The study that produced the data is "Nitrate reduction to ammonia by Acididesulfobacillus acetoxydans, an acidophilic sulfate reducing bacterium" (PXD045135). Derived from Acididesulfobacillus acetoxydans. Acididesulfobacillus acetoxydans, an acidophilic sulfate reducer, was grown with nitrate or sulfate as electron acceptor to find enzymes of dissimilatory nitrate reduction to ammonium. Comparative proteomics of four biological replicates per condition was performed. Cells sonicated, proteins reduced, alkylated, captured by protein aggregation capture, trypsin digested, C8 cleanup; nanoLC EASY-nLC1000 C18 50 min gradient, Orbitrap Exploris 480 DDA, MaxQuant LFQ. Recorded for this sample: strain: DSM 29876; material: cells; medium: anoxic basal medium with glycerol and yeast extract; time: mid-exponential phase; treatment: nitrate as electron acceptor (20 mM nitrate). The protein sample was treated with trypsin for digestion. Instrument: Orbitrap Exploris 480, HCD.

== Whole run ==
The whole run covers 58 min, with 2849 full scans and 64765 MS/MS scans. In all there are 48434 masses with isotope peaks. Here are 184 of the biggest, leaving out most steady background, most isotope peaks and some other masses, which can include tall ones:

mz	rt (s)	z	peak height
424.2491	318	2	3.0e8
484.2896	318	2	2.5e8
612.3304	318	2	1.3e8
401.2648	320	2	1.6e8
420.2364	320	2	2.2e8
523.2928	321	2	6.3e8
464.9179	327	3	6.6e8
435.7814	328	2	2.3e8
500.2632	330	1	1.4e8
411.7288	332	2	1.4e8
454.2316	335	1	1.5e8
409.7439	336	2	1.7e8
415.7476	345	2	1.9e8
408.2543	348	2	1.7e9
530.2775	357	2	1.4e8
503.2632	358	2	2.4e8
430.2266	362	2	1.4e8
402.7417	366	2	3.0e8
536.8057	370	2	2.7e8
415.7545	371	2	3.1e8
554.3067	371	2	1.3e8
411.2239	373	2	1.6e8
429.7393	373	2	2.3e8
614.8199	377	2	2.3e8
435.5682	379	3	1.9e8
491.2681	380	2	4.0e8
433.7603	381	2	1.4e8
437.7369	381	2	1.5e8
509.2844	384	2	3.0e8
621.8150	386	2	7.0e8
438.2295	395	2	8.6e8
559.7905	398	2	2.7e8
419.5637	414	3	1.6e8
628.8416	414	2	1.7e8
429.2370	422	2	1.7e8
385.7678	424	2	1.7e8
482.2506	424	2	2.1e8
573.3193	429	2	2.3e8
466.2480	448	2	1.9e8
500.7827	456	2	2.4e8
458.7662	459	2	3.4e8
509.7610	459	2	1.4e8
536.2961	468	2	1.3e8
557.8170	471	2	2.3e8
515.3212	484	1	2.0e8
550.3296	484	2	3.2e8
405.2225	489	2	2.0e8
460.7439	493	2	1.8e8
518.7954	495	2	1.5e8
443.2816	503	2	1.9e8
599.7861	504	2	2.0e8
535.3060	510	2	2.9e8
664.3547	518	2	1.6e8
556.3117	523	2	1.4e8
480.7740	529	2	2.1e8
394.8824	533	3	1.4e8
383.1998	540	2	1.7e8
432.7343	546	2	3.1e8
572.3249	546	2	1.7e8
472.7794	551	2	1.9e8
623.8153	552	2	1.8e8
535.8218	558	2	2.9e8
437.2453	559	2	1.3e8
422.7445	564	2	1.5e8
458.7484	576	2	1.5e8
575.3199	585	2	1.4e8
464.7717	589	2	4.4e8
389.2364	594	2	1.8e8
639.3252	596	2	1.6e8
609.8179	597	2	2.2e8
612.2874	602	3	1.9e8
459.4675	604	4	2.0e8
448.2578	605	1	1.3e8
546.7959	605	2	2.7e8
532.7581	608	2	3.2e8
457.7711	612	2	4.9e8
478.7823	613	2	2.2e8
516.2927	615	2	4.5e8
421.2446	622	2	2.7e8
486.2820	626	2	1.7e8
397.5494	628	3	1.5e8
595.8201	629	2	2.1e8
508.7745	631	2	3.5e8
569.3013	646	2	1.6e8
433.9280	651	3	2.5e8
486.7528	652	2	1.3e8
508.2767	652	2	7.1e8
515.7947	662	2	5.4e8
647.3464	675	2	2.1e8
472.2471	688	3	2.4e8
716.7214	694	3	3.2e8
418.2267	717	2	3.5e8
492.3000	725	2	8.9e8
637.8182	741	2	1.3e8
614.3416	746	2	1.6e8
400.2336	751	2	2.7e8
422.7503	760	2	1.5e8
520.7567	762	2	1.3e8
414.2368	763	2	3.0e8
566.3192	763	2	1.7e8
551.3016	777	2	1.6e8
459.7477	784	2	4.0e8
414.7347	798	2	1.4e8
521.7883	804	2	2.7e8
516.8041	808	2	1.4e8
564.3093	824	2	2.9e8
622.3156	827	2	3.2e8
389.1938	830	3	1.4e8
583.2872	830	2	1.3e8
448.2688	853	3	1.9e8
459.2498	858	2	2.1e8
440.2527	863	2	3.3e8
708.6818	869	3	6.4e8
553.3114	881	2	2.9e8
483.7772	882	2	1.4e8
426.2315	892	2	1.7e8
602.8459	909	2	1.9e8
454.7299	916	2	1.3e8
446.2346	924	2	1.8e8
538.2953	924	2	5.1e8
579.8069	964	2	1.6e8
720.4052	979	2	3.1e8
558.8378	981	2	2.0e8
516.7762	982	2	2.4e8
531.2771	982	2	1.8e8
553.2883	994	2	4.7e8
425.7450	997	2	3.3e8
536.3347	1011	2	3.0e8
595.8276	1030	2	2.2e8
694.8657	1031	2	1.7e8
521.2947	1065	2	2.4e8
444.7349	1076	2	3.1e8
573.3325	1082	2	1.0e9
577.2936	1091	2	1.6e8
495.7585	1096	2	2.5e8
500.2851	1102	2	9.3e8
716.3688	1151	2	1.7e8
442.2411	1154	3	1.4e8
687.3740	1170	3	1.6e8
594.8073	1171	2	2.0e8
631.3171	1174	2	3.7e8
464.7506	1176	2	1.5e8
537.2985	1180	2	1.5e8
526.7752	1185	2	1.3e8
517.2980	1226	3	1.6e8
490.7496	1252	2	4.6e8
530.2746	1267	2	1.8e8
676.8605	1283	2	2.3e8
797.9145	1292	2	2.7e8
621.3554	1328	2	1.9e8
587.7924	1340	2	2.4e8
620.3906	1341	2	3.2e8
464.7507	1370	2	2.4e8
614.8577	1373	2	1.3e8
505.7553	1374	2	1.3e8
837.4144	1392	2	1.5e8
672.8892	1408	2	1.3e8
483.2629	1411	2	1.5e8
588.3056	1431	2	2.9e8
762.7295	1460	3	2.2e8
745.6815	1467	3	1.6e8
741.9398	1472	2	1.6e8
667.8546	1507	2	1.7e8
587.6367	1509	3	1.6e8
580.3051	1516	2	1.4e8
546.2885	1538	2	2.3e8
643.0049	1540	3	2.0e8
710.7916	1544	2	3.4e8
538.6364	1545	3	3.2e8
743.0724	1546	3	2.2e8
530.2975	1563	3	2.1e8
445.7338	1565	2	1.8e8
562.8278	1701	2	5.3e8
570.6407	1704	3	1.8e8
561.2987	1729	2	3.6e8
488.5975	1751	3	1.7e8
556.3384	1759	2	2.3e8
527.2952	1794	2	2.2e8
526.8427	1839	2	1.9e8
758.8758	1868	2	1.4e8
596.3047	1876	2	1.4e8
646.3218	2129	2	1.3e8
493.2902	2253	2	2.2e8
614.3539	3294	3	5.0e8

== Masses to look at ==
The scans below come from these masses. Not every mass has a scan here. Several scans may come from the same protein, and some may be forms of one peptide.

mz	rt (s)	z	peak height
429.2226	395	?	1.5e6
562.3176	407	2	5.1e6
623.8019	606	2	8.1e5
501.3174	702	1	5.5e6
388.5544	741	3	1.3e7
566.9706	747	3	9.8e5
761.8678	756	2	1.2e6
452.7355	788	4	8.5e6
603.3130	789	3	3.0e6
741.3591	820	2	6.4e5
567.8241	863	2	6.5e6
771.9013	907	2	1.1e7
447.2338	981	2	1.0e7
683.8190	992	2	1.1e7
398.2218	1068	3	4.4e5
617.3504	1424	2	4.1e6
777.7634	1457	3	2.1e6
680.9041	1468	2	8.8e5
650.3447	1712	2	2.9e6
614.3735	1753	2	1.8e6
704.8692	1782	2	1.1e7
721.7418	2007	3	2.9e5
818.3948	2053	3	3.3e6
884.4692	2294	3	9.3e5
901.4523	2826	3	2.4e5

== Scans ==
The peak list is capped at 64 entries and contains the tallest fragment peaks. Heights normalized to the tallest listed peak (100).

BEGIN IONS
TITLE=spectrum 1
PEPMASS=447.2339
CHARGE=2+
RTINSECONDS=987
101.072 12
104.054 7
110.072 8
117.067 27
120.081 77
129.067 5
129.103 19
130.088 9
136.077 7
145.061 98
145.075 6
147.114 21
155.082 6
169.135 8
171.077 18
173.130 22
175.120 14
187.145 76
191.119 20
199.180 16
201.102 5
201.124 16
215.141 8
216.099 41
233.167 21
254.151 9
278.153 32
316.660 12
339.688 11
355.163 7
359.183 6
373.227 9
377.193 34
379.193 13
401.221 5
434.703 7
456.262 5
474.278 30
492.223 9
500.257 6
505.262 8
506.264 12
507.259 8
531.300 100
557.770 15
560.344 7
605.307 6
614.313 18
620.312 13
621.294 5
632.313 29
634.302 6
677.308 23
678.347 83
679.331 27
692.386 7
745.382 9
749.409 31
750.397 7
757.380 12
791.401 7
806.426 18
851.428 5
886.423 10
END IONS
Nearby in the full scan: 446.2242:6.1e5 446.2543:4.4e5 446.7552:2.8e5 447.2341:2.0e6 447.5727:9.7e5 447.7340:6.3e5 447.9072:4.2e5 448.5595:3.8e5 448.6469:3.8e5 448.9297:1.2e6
Candidate: SGAFGPVMK - 0.99
From: CRISPR-associated protein Cmr1 (DEACI_0434, A0A8S0Y046)
Annotation:
101.07	internal GA-CO
104.05	M immonium
117.07	a2
120.08	F immonium
129.07	internal GA
129.10	y1-H2O
130.09	y1-NH3
145.06	b2
147.11	y1
155.08	internal GP
216.10	b3
254.15	internal GPV
278.15	y2
339.69	y6^2+
401.22	internal FGPV
474.28	y4
531.30	y5
749.41	y7
806.43	y8

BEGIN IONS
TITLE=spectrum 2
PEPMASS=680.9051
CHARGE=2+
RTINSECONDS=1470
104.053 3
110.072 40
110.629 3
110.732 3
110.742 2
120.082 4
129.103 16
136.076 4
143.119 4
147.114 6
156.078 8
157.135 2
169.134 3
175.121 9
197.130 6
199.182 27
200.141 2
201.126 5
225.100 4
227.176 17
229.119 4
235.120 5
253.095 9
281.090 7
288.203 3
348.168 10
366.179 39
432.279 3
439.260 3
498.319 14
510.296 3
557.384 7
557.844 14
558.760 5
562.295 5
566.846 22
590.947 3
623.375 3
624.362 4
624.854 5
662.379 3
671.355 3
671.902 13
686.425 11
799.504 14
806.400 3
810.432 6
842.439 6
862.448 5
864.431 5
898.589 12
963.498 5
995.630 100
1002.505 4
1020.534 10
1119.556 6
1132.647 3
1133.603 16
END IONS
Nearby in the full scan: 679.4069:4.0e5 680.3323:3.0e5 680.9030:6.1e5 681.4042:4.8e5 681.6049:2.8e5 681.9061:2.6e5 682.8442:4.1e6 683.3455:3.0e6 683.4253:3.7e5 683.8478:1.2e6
Candidate: IDHPVIEAIVVR - 0.99
From: Uncharacterized protein (DEACI_4150, A0A8S0Y0N5)
Annotation:
110.07	H immonium
169.13	internal PV-CO
175.12	y1
197.13	internal PV
201.13	a2
225.10	internal DH-CO
229.12	b2
235.12	internal HP
253.10	internal DH
348.17	b3-H2O
366.18	b3
439.26	internal PVIE
498.32	y9^2+
510.30	internal PVIEA
557.38	y5
557.84	y10-H2O^2+
562.30	b5
566.85	y10^2+
623.38	internal PVIEAI
624.36	y11^2+
671.90	precursor-H2O^2+
686.43	y6
799.50	y7
898.59	y8
995.63	y9

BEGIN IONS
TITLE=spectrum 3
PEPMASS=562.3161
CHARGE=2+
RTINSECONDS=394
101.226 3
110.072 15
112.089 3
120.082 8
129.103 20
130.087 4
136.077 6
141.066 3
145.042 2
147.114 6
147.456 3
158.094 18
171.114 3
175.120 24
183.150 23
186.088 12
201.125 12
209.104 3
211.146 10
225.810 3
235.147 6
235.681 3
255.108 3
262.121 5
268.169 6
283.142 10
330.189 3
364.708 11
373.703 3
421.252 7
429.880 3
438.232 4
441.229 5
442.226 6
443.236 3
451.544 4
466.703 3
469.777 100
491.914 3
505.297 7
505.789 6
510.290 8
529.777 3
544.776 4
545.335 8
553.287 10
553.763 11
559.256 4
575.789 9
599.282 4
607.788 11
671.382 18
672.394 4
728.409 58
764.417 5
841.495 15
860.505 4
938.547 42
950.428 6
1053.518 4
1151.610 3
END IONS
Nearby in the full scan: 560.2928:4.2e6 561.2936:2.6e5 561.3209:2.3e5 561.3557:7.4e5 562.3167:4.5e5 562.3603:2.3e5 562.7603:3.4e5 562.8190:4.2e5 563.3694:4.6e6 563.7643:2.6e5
Candidate: NAPIGPEAAKR - 0.99
From: Uncharacterized protein (DEACI_4150, A0A8S0Y0N5)
Annotation:
112.09	R-NH3 immonium
158.09	a2
171.11	internal IG
175.12	y1
183.15	internal PI-CO
186.09	b2
211.15	internal PI
268.17	internal PIG
283.14	b3
364.71	y7^2+
421.25	y8^2+
469.78	y9^2+
505.30	y10^2+
671.38	y6
728.41	y7
841.50	y8
938.55	y9

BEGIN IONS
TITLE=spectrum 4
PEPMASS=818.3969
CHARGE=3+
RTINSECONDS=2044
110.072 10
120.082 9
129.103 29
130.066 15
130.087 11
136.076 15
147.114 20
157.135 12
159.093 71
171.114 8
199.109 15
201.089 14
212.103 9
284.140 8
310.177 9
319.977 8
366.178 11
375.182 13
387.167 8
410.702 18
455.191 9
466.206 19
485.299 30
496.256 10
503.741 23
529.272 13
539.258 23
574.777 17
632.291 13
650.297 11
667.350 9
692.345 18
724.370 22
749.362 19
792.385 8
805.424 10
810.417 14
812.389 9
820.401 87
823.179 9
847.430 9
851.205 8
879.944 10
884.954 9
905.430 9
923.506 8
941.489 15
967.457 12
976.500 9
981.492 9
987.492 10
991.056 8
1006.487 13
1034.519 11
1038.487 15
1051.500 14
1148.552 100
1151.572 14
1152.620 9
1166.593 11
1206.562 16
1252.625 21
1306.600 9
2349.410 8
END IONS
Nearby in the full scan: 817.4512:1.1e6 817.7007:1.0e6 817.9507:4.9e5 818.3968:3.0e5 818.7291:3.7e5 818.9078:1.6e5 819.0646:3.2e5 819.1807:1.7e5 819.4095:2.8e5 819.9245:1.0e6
Candidate: HAAADPSVAWAEVPDMLYGNNPK - 0.99
From: Amidohydrolase family (DEACI_0295, A0A8S0VYG4)
Annotation:
110.07	H immonium
129.10	y1-H2O
130.09	y1-NH3
136.08	Y immonium
147.11	y1
159.09	W immonium
171.11	internal VA
201.09	internal AE
212.10	internal NP
366.18	b8-H2O^2+
375.18	b8^2+
387.17	internal WAE
410.70	b9^2+
466.21	b5
503.74	b10^2+
529.27	y5
539.26	b11^2+
574.78	y10^2+
632.29	b7-H2O
650.30	b7
692.35	y6
749.36	b8
805.42	y7
812.39	precursor-H2O^3+
820.40	b9
1006.49	b10
1051.50	y9
1148.55	y10
1206.56	b12

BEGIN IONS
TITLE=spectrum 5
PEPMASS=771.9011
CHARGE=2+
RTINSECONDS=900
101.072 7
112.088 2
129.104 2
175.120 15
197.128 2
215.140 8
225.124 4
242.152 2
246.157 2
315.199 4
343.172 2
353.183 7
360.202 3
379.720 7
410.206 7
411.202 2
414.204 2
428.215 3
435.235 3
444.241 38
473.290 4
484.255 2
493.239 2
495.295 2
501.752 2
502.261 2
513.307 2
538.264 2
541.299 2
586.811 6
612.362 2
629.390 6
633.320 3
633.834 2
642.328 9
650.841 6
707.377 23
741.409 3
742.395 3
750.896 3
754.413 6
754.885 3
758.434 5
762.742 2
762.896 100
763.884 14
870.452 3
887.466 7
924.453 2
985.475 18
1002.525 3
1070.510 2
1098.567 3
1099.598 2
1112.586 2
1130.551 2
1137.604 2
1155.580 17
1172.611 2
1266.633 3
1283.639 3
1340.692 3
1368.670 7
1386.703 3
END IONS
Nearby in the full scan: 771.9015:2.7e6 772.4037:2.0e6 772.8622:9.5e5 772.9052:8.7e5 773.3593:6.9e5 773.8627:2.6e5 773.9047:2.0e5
Candidate: ELQGIDEERINAR - 0.99
From: Amidohydrolase family (DEACI_0295, A0A8S0VYG4)
Annotation:
101.07	Q immonium
112.09	R-NH3 immonium
175.12	y1
215.14	a2
225.12	b2-H2O
242.15	internal LQ
246.16	y2
343.17	y3-NH3
353.18	b3-H2O
360.20	y3
379.72	y6^2+
410.21	b4-H2O
414.20	internal QGID
428.22	b4
435.24	y7-H2O^2+
444.24	y7^2+
473.29	y4
493.24	y8-NH3^2+
501.75	y8^2+
513.31	a5
541.30	b5
586.81	y10^2+
612.36	y5-NH3
629.39	y5
642.33	y11-NH3^2+
650.84	y11^2+
707.38	y12^2+
741.41	y6-NH3
758.43	y6
762.90	precursor-H2O^2+
870.45	y7-NH3
887.47	y7
985.48	y8-NH3
1070.51	b9
1098.57	y9-NH3
1155.58	y10-NH3
1172.61	y10
1283.64	y11-NH3
1340.69	a12
1368.67	b12

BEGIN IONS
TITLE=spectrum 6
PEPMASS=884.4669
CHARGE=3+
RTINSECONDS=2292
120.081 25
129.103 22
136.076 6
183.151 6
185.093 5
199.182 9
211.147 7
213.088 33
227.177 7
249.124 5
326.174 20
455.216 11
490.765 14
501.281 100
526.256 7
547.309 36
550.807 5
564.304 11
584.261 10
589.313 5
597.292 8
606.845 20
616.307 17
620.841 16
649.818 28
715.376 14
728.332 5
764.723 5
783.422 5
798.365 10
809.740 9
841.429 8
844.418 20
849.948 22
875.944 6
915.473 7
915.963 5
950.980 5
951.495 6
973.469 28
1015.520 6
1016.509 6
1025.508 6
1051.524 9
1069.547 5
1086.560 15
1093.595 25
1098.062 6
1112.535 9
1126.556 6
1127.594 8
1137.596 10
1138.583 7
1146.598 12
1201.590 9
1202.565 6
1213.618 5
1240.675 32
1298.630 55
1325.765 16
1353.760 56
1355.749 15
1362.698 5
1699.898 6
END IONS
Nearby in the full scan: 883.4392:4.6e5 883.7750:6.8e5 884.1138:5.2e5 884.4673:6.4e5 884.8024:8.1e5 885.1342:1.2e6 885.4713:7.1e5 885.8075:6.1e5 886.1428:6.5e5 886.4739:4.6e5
Candidate: IPLALRAENDFLPDLEEVDPGTAR - 0.90
From: Aminotransferase (DEACI_0361, A0A8S0XCI3)
Annotation:
120.08	F immonium
183.15	a2
185.09	internal PD-CO
211.15	b2
213.09	internal PD
326.17	internal LPD
455.22	internal PDLE
501.28	y5
547.31	b10^2+
584.26	internal PDLEE
616.31	y6
620.84	b11^2+
649.82	y12^2+
715.38	y7
783.42	b14^2+
844.42	y8
973.47	y9
1086.56	y10
1093.60	b10
1201.59	y11
1240.68	b11
1298.63	y12
1325.77	a12
1353.76	b12

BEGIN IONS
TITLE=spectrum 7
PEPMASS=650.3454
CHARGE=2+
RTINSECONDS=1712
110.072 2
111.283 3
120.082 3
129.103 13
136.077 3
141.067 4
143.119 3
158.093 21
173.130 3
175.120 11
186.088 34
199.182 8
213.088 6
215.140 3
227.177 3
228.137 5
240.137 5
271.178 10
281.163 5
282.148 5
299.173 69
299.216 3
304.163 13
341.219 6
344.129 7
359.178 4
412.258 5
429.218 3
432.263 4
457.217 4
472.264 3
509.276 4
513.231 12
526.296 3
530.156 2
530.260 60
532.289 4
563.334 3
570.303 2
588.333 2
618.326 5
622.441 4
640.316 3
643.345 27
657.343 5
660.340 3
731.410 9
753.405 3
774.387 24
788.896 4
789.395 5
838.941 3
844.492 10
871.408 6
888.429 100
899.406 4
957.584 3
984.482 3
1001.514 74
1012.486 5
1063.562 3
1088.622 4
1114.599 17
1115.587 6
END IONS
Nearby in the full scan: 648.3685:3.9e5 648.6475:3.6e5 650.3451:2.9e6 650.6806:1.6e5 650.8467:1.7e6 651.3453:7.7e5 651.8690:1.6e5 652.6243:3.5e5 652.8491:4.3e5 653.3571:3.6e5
Candidate: NALINMIPEER - 0.99
From: Uncharacterized protein (DEACI_4150, A0A8S0Y0N5)
Annotation:
158.09	a2
175.12	y1
186.09	b2
199.18	internal LI-CO
227.18	internal LI
228.14	internal IN
271.18	a3
281.16	b3-H2O
282.15	b3-NH3
299.17	b3
304.16	y2
341.22	internal LIN
359.18	internal INM
412.26	b4
472.26	internal LINM
509.28	b5-NH3
513.23	y4-NH3
526.30	b5
530.26	y4
640.32	b6-NH3
643.35	y5
657.34	b6
753.41	b7-NH3
774.39	y6
871.41	y7-NH3
888.43	y7
984.48	y8-NH3
1001.51	y8
1114.60	y9

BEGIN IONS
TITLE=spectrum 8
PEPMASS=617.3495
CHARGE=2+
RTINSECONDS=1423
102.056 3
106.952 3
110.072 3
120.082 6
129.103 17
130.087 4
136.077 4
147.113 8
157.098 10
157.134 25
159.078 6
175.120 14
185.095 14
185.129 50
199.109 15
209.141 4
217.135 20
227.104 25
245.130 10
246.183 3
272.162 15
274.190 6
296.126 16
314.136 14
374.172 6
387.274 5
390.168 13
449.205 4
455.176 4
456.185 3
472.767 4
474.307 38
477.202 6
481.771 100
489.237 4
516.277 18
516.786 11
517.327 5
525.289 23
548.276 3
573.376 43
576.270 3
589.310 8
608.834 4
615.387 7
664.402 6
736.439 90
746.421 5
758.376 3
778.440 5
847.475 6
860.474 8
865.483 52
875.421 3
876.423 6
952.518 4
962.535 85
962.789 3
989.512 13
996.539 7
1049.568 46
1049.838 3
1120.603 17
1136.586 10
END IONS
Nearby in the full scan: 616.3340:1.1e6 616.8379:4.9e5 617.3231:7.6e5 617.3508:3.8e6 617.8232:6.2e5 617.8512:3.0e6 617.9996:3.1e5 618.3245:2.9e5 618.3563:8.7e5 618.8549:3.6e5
Candidate: LASPEYVSIVR - 0.99
From: CRISPR-associated protein Cmr1 (DEACI_0434, A0A8S0Y046)
Annotation:
102.06	E immonium
136.08	Y immonium
157.10	internal SP-CO
157.13	a2
159.08	internal AS
175.12	y1
185.10	internal SP
185.13	b2
199.11	internal PE-CO
227.10	internal PE
272.16	b3
274.19	y2
296.13	internal SPE-H2O
314.14	internal SPE
387.27	y3
390.17	internal PEY
472.77	y8-H2O^2+
474.31	y4
477.20	internal SPEY
481.77	y8^2+
489.24	internal PEYV
516.28	y9-H2O^2+
525.29	y9^2+
573.38	y5
576.27	internal PEYVS
608.83	precursor-NH3^2+
736.44	y6
847.48	y7-H2O
865.48	y7
962.54	y8
1049.57	y9
1120.60	y10

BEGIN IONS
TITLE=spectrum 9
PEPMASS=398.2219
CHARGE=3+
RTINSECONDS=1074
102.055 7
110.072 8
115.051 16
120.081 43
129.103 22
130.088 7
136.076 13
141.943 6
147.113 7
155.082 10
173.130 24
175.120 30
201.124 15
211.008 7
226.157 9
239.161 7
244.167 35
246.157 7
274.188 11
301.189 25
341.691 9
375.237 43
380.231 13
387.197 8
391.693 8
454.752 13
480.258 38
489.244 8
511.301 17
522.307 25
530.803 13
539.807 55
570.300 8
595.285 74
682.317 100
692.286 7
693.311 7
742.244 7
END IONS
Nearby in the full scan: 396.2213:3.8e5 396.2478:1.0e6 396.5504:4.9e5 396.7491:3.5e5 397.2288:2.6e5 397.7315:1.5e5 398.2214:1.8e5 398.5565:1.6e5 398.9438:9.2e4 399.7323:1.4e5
Candidate: GGGLRETFTVR - 0.99
From: Large ribosomal subunit protein bL19 (rplS, A0A8S0W4Z3)
Annotation:
102.06	E immonium
115.05	b2
120.08	F immonium
175.12	y1
274.19	y2
375.24	y3
454.75	y7^2+
511.30	y8^2+
522.31	y4
530.80	y9-H2O^2+
539.81	y9^2+
570.30	b6

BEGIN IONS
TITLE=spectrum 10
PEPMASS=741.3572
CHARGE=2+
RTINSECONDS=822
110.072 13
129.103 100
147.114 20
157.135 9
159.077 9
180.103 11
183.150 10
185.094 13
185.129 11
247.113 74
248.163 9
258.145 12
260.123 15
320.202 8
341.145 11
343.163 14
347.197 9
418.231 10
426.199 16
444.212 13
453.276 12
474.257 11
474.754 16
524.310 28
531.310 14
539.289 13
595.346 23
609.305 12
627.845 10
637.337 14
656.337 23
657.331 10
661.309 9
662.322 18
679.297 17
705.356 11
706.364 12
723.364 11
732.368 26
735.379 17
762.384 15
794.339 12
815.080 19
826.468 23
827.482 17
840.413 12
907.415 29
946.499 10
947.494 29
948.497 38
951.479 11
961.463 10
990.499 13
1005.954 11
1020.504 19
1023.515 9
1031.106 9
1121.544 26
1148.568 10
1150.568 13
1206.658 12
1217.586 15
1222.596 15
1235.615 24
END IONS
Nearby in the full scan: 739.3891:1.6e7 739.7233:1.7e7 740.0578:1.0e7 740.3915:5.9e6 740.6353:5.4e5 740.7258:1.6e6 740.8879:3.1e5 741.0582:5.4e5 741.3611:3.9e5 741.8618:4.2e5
Candidate: TGTTTIIDHHASPM - 0.99
From: Amidohydrolase family (DEACI_0295, A0A8S0VYG4)
Annotation:
110.07	H immonium
159.08	b2
247.11	y2
260.12	b3
343.16	b4-H2O
444.21	b5-H2O
609.31	b12-H2O^2+
662.32	y12^2+
679.30	y6
732.37	precursor-H2O^2+
794.34	y7
907.42	y8
1020.50	y9
1121.54	y10
1148.57	b11
1217.59	b12-H2O
1222.60	y11
1235.62	b12

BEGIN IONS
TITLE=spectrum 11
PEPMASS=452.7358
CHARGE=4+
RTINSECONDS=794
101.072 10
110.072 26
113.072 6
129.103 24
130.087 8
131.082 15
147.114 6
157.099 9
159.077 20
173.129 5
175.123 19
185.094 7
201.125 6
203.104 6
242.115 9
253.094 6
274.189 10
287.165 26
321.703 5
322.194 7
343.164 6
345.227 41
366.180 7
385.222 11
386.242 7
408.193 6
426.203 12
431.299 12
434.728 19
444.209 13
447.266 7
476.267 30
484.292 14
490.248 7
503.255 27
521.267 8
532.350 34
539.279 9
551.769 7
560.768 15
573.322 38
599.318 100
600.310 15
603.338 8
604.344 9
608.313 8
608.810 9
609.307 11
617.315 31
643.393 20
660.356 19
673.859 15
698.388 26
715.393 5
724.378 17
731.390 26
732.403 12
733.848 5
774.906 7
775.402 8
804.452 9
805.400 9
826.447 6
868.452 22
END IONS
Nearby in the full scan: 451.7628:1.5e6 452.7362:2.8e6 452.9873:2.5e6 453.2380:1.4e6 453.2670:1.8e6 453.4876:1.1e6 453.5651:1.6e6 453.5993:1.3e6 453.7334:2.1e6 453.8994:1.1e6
Candidate: TGTTTIIDHHASPMAVR - 0.99
From: Amidohydrolase family (DEACI_0295, A0A8S0VYG4)
Annotation:
110.07	H immonium
131.08	a2
157.10	internal SP-CO
159.08	b2
175.12	y1
185.09	internal SP
203.10	internal TT
242.12	b3-H2O
253.09	internal DH
274.19	y2
287.17	y5^2+
343.16	b4-H2O
345.23	y3
366.18	internal IDH
434.73	y8^2+
444.21	b5-H2O
476.27	y4
503.26	y9^2+
539.28	b10^2+
551.77	y10-H2O^2+
560.77	y10^2+
573.32	y5
608.31	y11-H2O^2+
608.81	y11-NH3^2+
609.31	b12-H2O^2+
617.32	y11^2+
660.36	y6
673.86	y12^2+
724.38	y13^2+
731.39	y7
774.91	y14^2+
775.40	y14^2+ isotope
868.45	y8
Likely co-fragmented peptide: RIDVDVQTGKVK [z=3] - y1 147.11, b3 385.22, y4 431.30, b4 484.29, y5 532.35, b5 599.32, b6 698.39, b7 826.45

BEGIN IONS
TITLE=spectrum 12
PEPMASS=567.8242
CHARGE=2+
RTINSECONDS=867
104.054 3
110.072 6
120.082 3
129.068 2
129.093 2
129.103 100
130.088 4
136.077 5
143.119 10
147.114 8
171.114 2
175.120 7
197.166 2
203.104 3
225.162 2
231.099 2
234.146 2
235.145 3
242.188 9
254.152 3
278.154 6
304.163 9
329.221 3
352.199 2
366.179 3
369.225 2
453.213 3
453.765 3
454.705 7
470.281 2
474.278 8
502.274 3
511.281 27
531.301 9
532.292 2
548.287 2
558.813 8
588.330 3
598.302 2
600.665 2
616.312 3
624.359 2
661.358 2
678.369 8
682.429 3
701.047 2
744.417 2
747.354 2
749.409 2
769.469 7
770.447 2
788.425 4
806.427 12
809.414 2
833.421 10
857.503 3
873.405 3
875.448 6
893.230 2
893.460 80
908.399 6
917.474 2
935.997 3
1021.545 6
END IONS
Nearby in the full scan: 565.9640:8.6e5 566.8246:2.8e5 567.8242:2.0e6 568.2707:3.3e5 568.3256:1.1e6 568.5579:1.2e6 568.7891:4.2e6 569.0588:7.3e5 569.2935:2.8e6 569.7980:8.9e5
Relative to scan 1, this peptide measures about 241.18 Da heavier. Recurring here: that scan's y1, y2, y4, y5, y7 and y8.
Candidate: IKSGAFGPVMK - 0.99
From: CRISPR-associated protein Cmr1 (DEACI_0434, A0A8S0Y046)
Annotation:
104.05	M immonium
120.08	F immonium
129.07	internal GA
129.10	y1-H2O
130.09	y1-NH3
147.11	y1
225.16	b2-NH3
242.19	b2
254.15	internal GPV
278.15	y2
329.22	b3
474.28	y4
502.27	y10-H2O^2+
511.28	y10^2+
531.30	y5
558.81	precursor-H2O^2+
678.37	y6
749.41	y7
806.43	y8
875.45	y9-H2O
893.46	y9

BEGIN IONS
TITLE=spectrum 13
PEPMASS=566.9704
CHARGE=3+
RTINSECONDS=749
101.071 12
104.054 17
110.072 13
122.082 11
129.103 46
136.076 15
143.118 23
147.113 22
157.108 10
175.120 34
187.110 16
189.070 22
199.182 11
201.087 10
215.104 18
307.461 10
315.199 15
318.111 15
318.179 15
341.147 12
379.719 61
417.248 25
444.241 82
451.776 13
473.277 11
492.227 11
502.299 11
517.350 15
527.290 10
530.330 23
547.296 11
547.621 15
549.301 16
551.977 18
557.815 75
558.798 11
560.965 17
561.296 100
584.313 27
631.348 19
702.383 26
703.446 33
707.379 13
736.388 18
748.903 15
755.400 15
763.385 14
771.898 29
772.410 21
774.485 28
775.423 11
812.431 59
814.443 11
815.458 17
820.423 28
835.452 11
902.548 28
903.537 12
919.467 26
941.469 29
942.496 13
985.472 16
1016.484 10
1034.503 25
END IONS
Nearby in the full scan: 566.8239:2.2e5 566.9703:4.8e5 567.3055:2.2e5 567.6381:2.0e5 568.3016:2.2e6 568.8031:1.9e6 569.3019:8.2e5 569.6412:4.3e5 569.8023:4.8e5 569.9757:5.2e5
Relative to scan 5, this peptide measures about 156.10 Da heavier. Shared peaks include scan 5's y1, y6^2+, y7^2+ and y12^2+. Moved by the same mass: scan 5's b4 to 584.31 (b5 here).
Candidate: RELQGIDEERINAR - 0.99
From: Amidohydrolase family (DEACI_0295, A0A8S0VYG4)
Annotation:
101.07	Q immonium
157.11	y1-H2O
175.12	y1
315.20	y5^2+
379.72	y6^2+
444.24	y7^2+
473.28	y4
527.29	b4
560.97	precursor-H2O^3+
561.30	precursor-NH3^3+
584.31	b5
707.38	y12^2+
763.39	y13-NH3^2+
771.90	y13^2+
812.43	b7
941.47	b8
985.47	y8-NH3

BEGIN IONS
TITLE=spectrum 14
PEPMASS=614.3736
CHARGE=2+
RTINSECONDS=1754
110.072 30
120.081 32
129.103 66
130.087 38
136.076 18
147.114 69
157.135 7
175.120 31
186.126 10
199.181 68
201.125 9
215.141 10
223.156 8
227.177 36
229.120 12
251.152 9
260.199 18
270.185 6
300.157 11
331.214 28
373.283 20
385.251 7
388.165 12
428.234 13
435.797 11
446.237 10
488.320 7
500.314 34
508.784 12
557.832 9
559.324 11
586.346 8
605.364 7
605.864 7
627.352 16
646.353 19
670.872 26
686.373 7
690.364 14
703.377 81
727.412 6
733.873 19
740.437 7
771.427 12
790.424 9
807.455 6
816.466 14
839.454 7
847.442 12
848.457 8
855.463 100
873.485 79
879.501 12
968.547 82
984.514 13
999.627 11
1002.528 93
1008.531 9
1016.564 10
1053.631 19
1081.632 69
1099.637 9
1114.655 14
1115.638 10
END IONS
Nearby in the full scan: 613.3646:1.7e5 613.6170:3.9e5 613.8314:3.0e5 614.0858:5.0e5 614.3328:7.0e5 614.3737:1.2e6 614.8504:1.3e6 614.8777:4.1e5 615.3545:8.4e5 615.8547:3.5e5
Candidate: LDELRLDLLK - 0.99
From: Aminotransferase (DEACI_0361, A0A8S0XCI3)
Annotation:
129.10	y1-H2O
130.09	y1-NH3
147.11	y1
201.13	a2
229.12	b2
260.20	y2
373.28	y3
428.23	b7^2+
435.80	y7^2+
500.31	y8^2+
557.83	y9^2+
605.36	precursor-H2O^2+
605.86	precursor-NH3^2+
627.35	b5
740.44	b6
855.46	b7
968.55	b8
999.63	y8
1053.63	a9
1081.63	b9
1114.66	y9
Likely co-fragmented peptide: LLEGLGSLDGVR [z=2] - y1 175.12, b2 227.18, y3 331.21, y4 446.24, y5 559.32, y6 646.35, y7 703.38, y8 816.47, y9 873.49, y10 1002.53

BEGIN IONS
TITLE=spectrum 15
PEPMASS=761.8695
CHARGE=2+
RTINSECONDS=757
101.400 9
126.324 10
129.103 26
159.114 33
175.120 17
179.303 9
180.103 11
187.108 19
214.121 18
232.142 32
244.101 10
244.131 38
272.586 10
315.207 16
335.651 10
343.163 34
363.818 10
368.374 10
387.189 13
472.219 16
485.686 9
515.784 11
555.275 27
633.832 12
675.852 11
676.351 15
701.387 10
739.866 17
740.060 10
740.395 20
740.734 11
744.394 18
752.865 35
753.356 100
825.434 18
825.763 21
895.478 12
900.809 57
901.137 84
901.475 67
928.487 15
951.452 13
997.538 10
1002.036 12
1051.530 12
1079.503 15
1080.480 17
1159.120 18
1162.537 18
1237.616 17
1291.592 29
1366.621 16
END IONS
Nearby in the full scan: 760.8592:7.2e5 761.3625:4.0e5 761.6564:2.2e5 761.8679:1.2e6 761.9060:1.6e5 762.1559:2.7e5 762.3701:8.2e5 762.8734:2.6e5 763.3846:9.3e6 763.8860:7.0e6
Candidate: REGEIFGGTGTGEGR - 0.90
From: CRISPR-associated protein Cmr1 (DEACI_0434, A0A8S0Y046)
Annotation:
175.12	y1
232.14	y2
472.22	b4
752.87	precursor-H2O^2+
753.36	precursor-NH3^2+
1051.53	y11
1162.54	b12
1291.59	b13
1366.62	y14

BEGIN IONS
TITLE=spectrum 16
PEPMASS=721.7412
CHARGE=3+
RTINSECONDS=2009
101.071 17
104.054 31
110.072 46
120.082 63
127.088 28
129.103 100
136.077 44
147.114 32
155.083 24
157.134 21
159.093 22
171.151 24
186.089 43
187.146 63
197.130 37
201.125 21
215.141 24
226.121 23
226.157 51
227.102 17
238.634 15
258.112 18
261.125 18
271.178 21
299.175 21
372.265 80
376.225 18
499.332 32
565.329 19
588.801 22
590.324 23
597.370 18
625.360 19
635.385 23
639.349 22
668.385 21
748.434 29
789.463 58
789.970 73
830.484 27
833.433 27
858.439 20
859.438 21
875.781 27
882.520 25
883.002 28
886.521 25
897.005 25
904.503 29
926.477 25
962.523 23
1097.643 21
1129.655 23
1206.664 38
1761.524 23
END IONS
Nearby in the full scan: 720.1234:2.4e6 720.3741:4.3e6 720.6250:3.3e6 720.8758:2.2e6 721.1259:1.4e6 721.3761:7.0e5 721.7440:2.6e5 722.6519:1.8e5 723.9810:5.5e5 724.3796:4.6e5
Candidate: GGAITWPVITSLHPVFDPKK - 0.90
From: CRISPR-associated protein Cmr1 (DEACI_0434, A0A8S0Y046)
Annotation:
110.07	H immonium
120.08	F immonium
129.10	y1-H2O
147.11	y1
159.09	W immonium
186.09	b3
271.18	a4
299.18	b4
372.27	y3
789.46	y14^2+
789.97	y14^2+ isotope
830.48	y7

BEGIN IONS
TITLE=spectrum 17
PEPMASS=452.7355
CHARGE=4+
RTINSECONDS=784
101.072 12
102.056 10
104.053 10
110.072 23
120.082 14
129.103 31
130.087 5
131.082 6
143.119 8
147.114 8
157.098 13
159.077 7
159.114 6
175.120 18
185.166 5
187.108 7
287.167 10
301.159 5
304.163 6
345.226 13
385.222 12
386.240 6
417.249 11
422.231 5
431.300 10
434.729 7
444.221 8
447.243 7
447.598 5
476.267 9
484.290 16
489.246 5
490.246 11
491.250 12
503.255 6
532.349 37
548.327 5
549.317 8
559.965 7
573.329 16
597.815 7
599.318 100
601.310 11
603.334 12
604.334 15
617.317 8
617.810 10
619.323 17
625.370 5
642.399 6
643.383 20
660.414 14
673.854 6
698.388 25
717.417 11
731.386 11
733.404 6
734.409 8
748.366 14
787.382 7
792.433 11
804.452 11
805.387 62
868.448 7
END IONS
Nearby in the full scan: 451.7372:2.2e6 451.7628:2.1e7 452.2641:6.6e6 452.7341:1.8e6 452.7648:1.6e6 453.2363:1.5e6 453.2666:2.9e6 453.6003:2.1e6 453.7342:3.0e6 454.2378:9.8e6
The same precursor as scan 11 and at about the same time. The peaks in common include scan 11's y5, y5^2+, y7, y8, y8^2+, y9^2+, y11^2+ and y12^2+.
Candidate: TGTTTIIDHHASPMAVR - 0.99
From: Amidohydrolase family (DEACI_0295, A0A8S0VYG4)
Annotation:
104.05	M immonium
110.07	H immonium
131.08	a2
159.08	b2
175.12	y1
287.17	y5^2+
345.23	y3
434.73	y8^2+
476.27	y4
503.26	y9^2+
573.33	y5
617.32	y11^2+
673.85	y12^2+
731.39	y7
868.45	y8
Likely co-fragmented peptide: RIDVDVQTGKVK [z=3] - y1 147.11, b3 385.22, y4 431.30, b4 484.29, y5 532.35, b5 599.32, b6 698.39

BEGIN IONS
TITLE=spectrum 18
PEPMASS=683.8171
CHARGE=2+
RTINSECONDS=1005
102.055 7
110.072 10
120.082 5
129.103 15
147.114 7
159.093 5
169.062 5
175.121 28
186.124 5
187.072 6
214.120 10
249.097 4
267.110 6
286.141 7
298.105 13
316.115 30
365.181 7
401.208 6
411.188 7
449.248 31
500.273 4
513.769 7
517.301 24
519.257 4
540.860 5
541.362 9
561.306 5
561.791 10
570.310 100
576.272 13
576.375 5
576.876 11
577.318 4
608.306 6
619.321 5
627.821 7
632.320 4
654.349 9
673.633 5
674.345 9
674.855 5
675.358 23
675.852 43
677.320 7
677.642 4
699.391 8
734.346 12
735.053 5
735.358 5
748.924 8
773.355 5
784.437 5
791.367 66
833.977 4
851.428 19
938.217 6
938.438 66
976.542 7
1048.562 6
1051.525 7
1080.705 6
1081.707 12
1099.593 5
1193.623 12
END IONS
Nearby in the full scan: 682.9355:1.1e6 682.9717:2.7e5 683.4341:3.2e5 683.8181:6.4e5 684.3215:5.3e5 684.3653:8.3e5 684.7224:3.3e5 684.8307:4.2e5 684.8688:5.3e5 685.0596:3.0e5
Relative to scan 15, this peptide measures about 156.10 Da lighter. The peaks in common include scan 15's y1 and y11. Shifted by that mass: scan 15's b4 to 316.12 (b3 here).
Candidate: EGEIFGGTGTGEGR - 0.99
From: CRISPR-associated protein Cmr1 (DEACI_0434, A0A8S0Y046)
Annotation:
102.06	a1
120.08	F immonium
169.06	b2-H2O
175.12	y1
187.07	b2
298.11	b3-H2O
316.12	b3
411.19	b4-H2O
519.26	y5
576.27	b5
677.32	y7
734.35	y8
773.36	b8-H2O
791.37	b8
938.44	y10
1051.53	y11

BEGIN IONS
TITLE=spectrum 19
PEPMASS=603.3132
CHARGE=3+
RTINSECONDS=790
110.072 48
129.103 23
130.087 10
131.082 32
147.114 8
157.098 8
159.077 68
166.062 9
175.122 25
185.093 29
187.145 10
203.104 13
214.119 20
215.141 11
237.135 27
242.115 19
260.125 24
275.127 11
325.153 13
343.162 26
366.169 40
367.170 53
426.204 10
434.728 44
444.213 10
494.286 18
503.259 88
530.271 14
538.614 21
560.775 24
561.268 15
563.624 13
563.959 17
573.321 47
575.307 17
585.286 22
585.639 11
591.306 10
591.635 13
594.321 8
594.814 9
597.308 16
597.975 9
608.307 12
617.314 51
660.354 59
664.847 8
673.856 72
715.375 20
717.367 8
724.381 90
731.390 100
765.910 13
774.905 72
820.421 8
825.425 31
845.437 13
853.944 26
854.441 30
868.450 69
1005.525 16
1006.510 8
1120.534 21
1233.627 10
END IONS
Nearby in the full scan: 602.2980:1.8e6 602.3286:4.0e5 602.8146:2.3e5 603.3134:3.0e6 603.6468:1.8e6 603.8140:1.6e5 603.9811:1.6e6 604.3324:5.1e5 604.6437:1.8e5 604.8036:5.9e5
Same neutral mass as scan 11, at another charge and at about the same time. Shared peaks include scan 11's y8, y8^2+, y9^2+, y10^2+, y11^2+, y12^2+, y13^2+ and y14^2+.
Candidate: TGTTTIIDHHASPMAVR - 0.99
From: Amidohydrolase family (DEACI_0295, A0A8S0VYG4)
Annotation:
110.07	H immonium
131.08	a2
157.10	internal SP-CO
159.08	b2
175.12	y1
185.09	internal SP
187.15	internal TI-CO
203.10	internal TT
215.14	internal TI
242.12	b3-H2O
260.13	b3
275.13	internal HH
343.16	b4-H2O
434.73	y8^2+
444.21	b5-H2O
503.26	y9^2+
530.27	b10-H2O^2+
560.78	y10^2+
573.32	y5
575.31	b6
597.31	precursor-H2O^3+
608.31	y11-H2O^2+
617.31	y11^2+
660.35	y6
664.85	y12-H2O^2+
673.86	y12^2+
715.38	y13-H2O^2+
724.38	y13^2+
731.39	y7
774.91	y14^2+
825.43	y15^2+
853.94	y16^2+
854.44	y16^2+ isotope
868.45	y8
1120.53	y10
1233.63	y11

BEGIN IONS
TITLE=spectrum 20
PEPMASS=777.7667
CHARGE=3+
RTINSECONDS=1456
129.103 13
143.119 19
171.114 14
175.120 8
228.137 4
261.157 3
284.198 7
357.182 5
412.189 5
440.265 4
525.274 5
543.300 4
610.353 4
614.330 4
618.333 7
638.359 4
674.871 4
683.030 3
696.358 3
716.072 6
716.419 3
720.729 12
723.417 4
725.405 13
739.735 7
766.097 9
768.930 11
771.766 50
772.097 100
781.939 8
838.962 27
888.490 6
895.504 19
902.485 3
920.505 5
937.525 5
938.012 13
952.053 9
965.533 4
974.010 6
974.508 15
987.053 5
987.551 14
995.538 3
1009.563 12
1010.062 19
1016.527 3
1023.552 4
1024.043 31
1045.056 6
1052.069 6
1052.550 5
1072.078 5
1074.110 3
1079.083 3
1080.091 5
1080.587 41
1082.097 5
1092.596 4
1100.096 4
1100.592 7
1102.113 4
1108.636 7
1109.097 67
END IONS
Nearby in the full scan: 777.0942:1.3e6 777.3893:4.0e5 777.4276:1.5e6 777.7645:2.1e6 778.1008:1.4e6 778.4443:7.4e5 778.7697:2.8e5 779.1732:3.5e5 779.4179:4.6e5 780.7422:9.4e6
Candidate: QGKDLINLTIGSPDRPPAPSVR - 0.99
From: Aminotransferase (DEACI_0361, A0A8S0XCI3)
Annotation:
143.12	internal IG-CO
171.11	internal IG
175.12	y1
228.14	internal IN
412.19	b4-NH3
440.27	y8^2+
525.27	b5-NH3
618.33	y12^2+
638.36	b6-NH3
674.87	y13^2+
716.07	y20^3+
723.42	y7
725.41	y14^2+
771.77	precursor-H2O^3+
772.10	precursor-NH3^3+
781.94	y15^2+
838.96	y16^2+
895.50	y17^2+
937.53	b18^2+
952.05	y18^2+
965.53	b9-H2O
1009.56	y19^2+
1010.06	y19^2+ isotope
1079.08	b21^2+
1102.11	y21^2+

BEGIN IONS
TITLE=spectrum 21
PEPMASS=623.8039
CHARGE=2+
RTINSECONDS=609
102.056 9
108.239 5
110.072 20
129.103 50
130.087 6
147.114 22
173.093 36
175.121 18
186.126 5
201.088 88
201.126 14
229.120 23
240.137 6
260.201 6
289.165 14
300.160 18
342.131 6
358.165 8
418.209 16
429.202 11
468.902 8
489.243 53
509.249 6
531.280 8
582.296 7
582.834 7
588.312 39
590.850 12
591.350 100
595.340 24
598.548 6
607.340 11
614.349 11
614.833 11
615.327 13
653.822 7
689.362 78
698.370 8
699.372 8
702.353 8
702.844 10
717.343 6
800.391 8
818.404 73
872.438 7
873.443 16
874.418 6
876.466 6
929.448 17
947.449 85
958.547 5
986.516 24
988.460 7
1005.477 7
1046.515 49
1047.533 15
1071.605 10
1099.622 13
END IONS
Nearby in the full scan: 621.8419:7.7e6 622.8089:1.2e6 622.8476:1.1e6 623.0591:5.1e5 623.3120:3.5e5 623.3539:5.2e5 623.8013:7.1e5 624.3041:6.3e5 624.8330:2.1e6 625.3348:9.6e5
Candidate: AEVEETVAENR - 0.99
From: Aminotransferase (DEACI_0361, A0A8S0XCI3)
Annotation:
102.06	E immonium
173.09	a2
175.12	y1
201.09	b2
201.13	internal TV
229.12	internal EV
289.17	y2
300.16	b3
358.17	internal EVE
418.21	y3
429.20	b4
489.24	y4
588.31	y5
689.36	y6
800.39	y7-H2O
818.40	y7
929.45	y8-H2O
947.45	y8
1046.52	y9

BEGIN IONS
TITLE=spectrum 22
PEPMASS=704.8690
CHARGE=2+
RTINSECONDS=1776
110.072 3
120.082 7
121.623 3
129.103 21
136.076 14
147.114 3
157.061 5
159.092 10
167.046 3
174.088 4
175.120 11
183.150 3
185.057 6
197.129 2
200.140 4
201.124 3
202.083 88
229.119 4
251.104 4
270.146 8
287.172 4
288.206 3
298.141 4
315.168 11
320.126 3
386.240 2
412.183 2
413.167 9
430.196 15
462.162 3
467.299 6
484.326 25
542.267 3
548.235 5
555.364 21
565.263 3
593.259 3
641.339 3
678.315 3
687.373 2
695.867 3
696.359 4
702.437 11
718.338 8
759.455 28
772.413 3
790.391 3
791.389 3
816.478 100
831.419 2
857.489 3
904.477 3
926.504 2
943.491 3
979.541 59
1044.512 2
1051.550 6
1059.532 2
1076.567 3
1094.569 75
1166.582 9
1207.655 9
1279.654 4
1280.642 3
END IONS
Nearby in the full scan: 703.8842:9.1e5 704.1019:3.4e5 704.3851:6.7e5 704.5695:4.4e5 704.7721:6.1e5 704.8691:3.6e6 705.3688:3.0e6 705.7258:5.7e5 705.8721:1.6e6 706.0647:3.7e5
Candidate: SNIDYGGFAPVLR - 0.99
From: Aminotransferase (DEACI_0361, A0A8S0XCI3)
Annotation:
120.08	F immonium
136.08	Y immonium
174.09	a2
175.12	y1
185.06	b2-NH3
197.13	internal PV
201.12	internal ID-CO
202.08	b2
229.12	internal ID
287.17	a3
288.21	y2
298.14	b3-NH3
315.17	b3
412.18	b4-H2O
413.17	b4-NH3
430.20	b4
467.30	y4-NH3
484.33	y4
555.36	y5
565.26	a5
593.26	b5
695.87	precursor-H2O^2+
696.36	precursor-NH3^2+
702.44	y6
759.46	y7
816.48	y8
979.54	y9
1076.57	y10-H2O
1094.57	y10
1207.66	y11

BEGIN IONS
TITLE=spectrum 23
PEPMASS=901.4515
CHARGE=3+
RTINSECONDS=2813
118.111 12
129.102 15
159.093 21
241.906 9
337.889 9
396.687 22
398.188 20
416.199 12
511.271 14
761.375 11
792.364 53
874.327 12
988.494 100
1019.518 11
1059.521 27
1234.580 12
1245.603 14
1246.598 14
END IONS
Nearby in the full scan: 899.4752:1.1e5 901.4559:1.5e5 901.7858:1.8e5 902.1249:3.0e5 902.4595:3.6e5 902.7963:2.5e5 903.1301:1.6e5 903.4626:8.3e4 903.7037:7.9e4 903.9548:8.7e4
Candidate: AGWTIPAPQASMFVWAPVPGGGDSFR - 0.60
From: Aminotransferase (DEACI_0361, A0A8S0XCI3), if the peptide is right
Annotation:
159.09	W immonium
396.69	y8^2+
398.19	b4-H2O
416.20	b4
511.27	b5-H2O
792.36	y8
988.49	y10
1059.52	y11
1245.60	y12
1246.60	y12 isotope

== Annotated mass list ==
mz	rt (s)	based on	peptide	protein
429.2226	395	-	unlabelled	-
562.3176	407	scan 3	NAPIGPEAAKR	Uncharacterized protein (A0A8S0Y0N5)
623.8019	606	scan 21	AEVEETVAENR	Aminotransferase (A0A8S0XCI3)
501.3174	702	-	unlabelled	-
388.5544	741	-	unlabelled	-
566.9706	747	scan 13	RELQGIDEERINAR	Amidohydrolase family (A0A8S0VYG4)
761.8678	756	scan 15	REGEIFGGTGTGEGR	CRISPR-associated protein Cmr1 (A0A8S0Y046)
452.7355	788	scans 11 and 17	TGTTTIIDHHASPMAVR	Amidohydrolase family (A0A8S0VYG4)
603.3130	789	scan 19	TGTTTIIDHHASPMAVR	Amidohydrolase family (A0A8S0VYG4)
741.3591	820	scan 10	TGTTTIIDHHASPM	Amidohydrolase family (A0A8S0VYG4)
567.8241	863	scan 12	IKSGAFGPVMK	CRISPR-associated protein Cmr1 (A0A8S0Y046)
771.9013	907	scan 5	ELQGIDEERINAR	Amidohydrolase family (A0A8S0VYG4)
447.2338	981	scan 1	SGAFGPVMK	CRISPR-associated protein Cmr1 (A0A8S0Y046)
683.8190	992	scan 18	EGEIFGGTGTGEGR	CRISPR-associated protein Cmr1 (A0A8S0Y046)
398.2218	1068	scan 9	GGGLRETFTVR	rplS
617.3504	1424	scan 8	LASPEYVSIVR	CRISPR-associated protein Cmr1 (A0A8S0Y046)
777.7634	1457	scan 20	QGKDLINLTIGSPDRPPAPSVR	Aminotransferase (A0A8S0XCI3)
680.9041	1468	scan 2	IDHPVIEAIVVR	Uncharacterized protein (A0A8S0Y0N5)
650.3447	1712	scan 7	NALINMIPEER	Uncharacterized protein (A0A8S0Y0N5)
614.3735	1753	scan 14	LDELRLDLLK	Aminotransferase (A0A8S0XCI3)
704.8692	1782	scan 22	SNIDYGGFAPVLR	Aminotransferase (A0A8S0XCI3)
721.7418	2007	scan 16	GGAITWPVITSLHPVFDPKK	CRISPR-associated protein Cmr1 (A0A8S0Y046)
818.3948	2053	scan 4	HAAADPSVAWAEVPDMLYGNNPK	Amidohydrolase family (A0A8S0VYG4)
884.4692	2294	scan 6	IPLALRAENDFLPDLEEVDPGTAR	Aminotransferase (A0A8S0XCI3)
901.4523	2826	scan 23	AGWTIPAPQASMFVWAPVPGGGDSFR (uncertain)	Aminotransferase (A0A8S0XCI3), if the peptide is right

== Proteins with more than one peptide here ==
- Scans 1, 8, 12, 15, 16 and 18: 6 peptides of CRISPR-associated protein Cmr1 (DEACI_0434, A0A8S0Y046). These scans cover residues 54-68, 75-85 and 251-281 of its 303 residues.
- Scans 2, 3 and 7: 3 peptides of Uncharacterized protein (DEACI_4150, A0A8S0Y0N5). These scans cover residues 33-43 and 58-80 of its 115 residues.
- Scans 4, 5, 10, 11, 13, 17 and 19: 5 peptides of Amidohydrolase family (DEACI_0295, A0A8S0VYG4). These scans cover residues 120-136, 331-353 and 417-430 of its 442 residues.
- Scans 6, 14, 20, 21 and 22: 5 peptides of Aminotransferase (DEACI_0361, A0A8S0XCI3). These scans cover residues 17-48, 140-163, 264-276 and 286-296 of its 391 residues. Scan 23 may belong here too.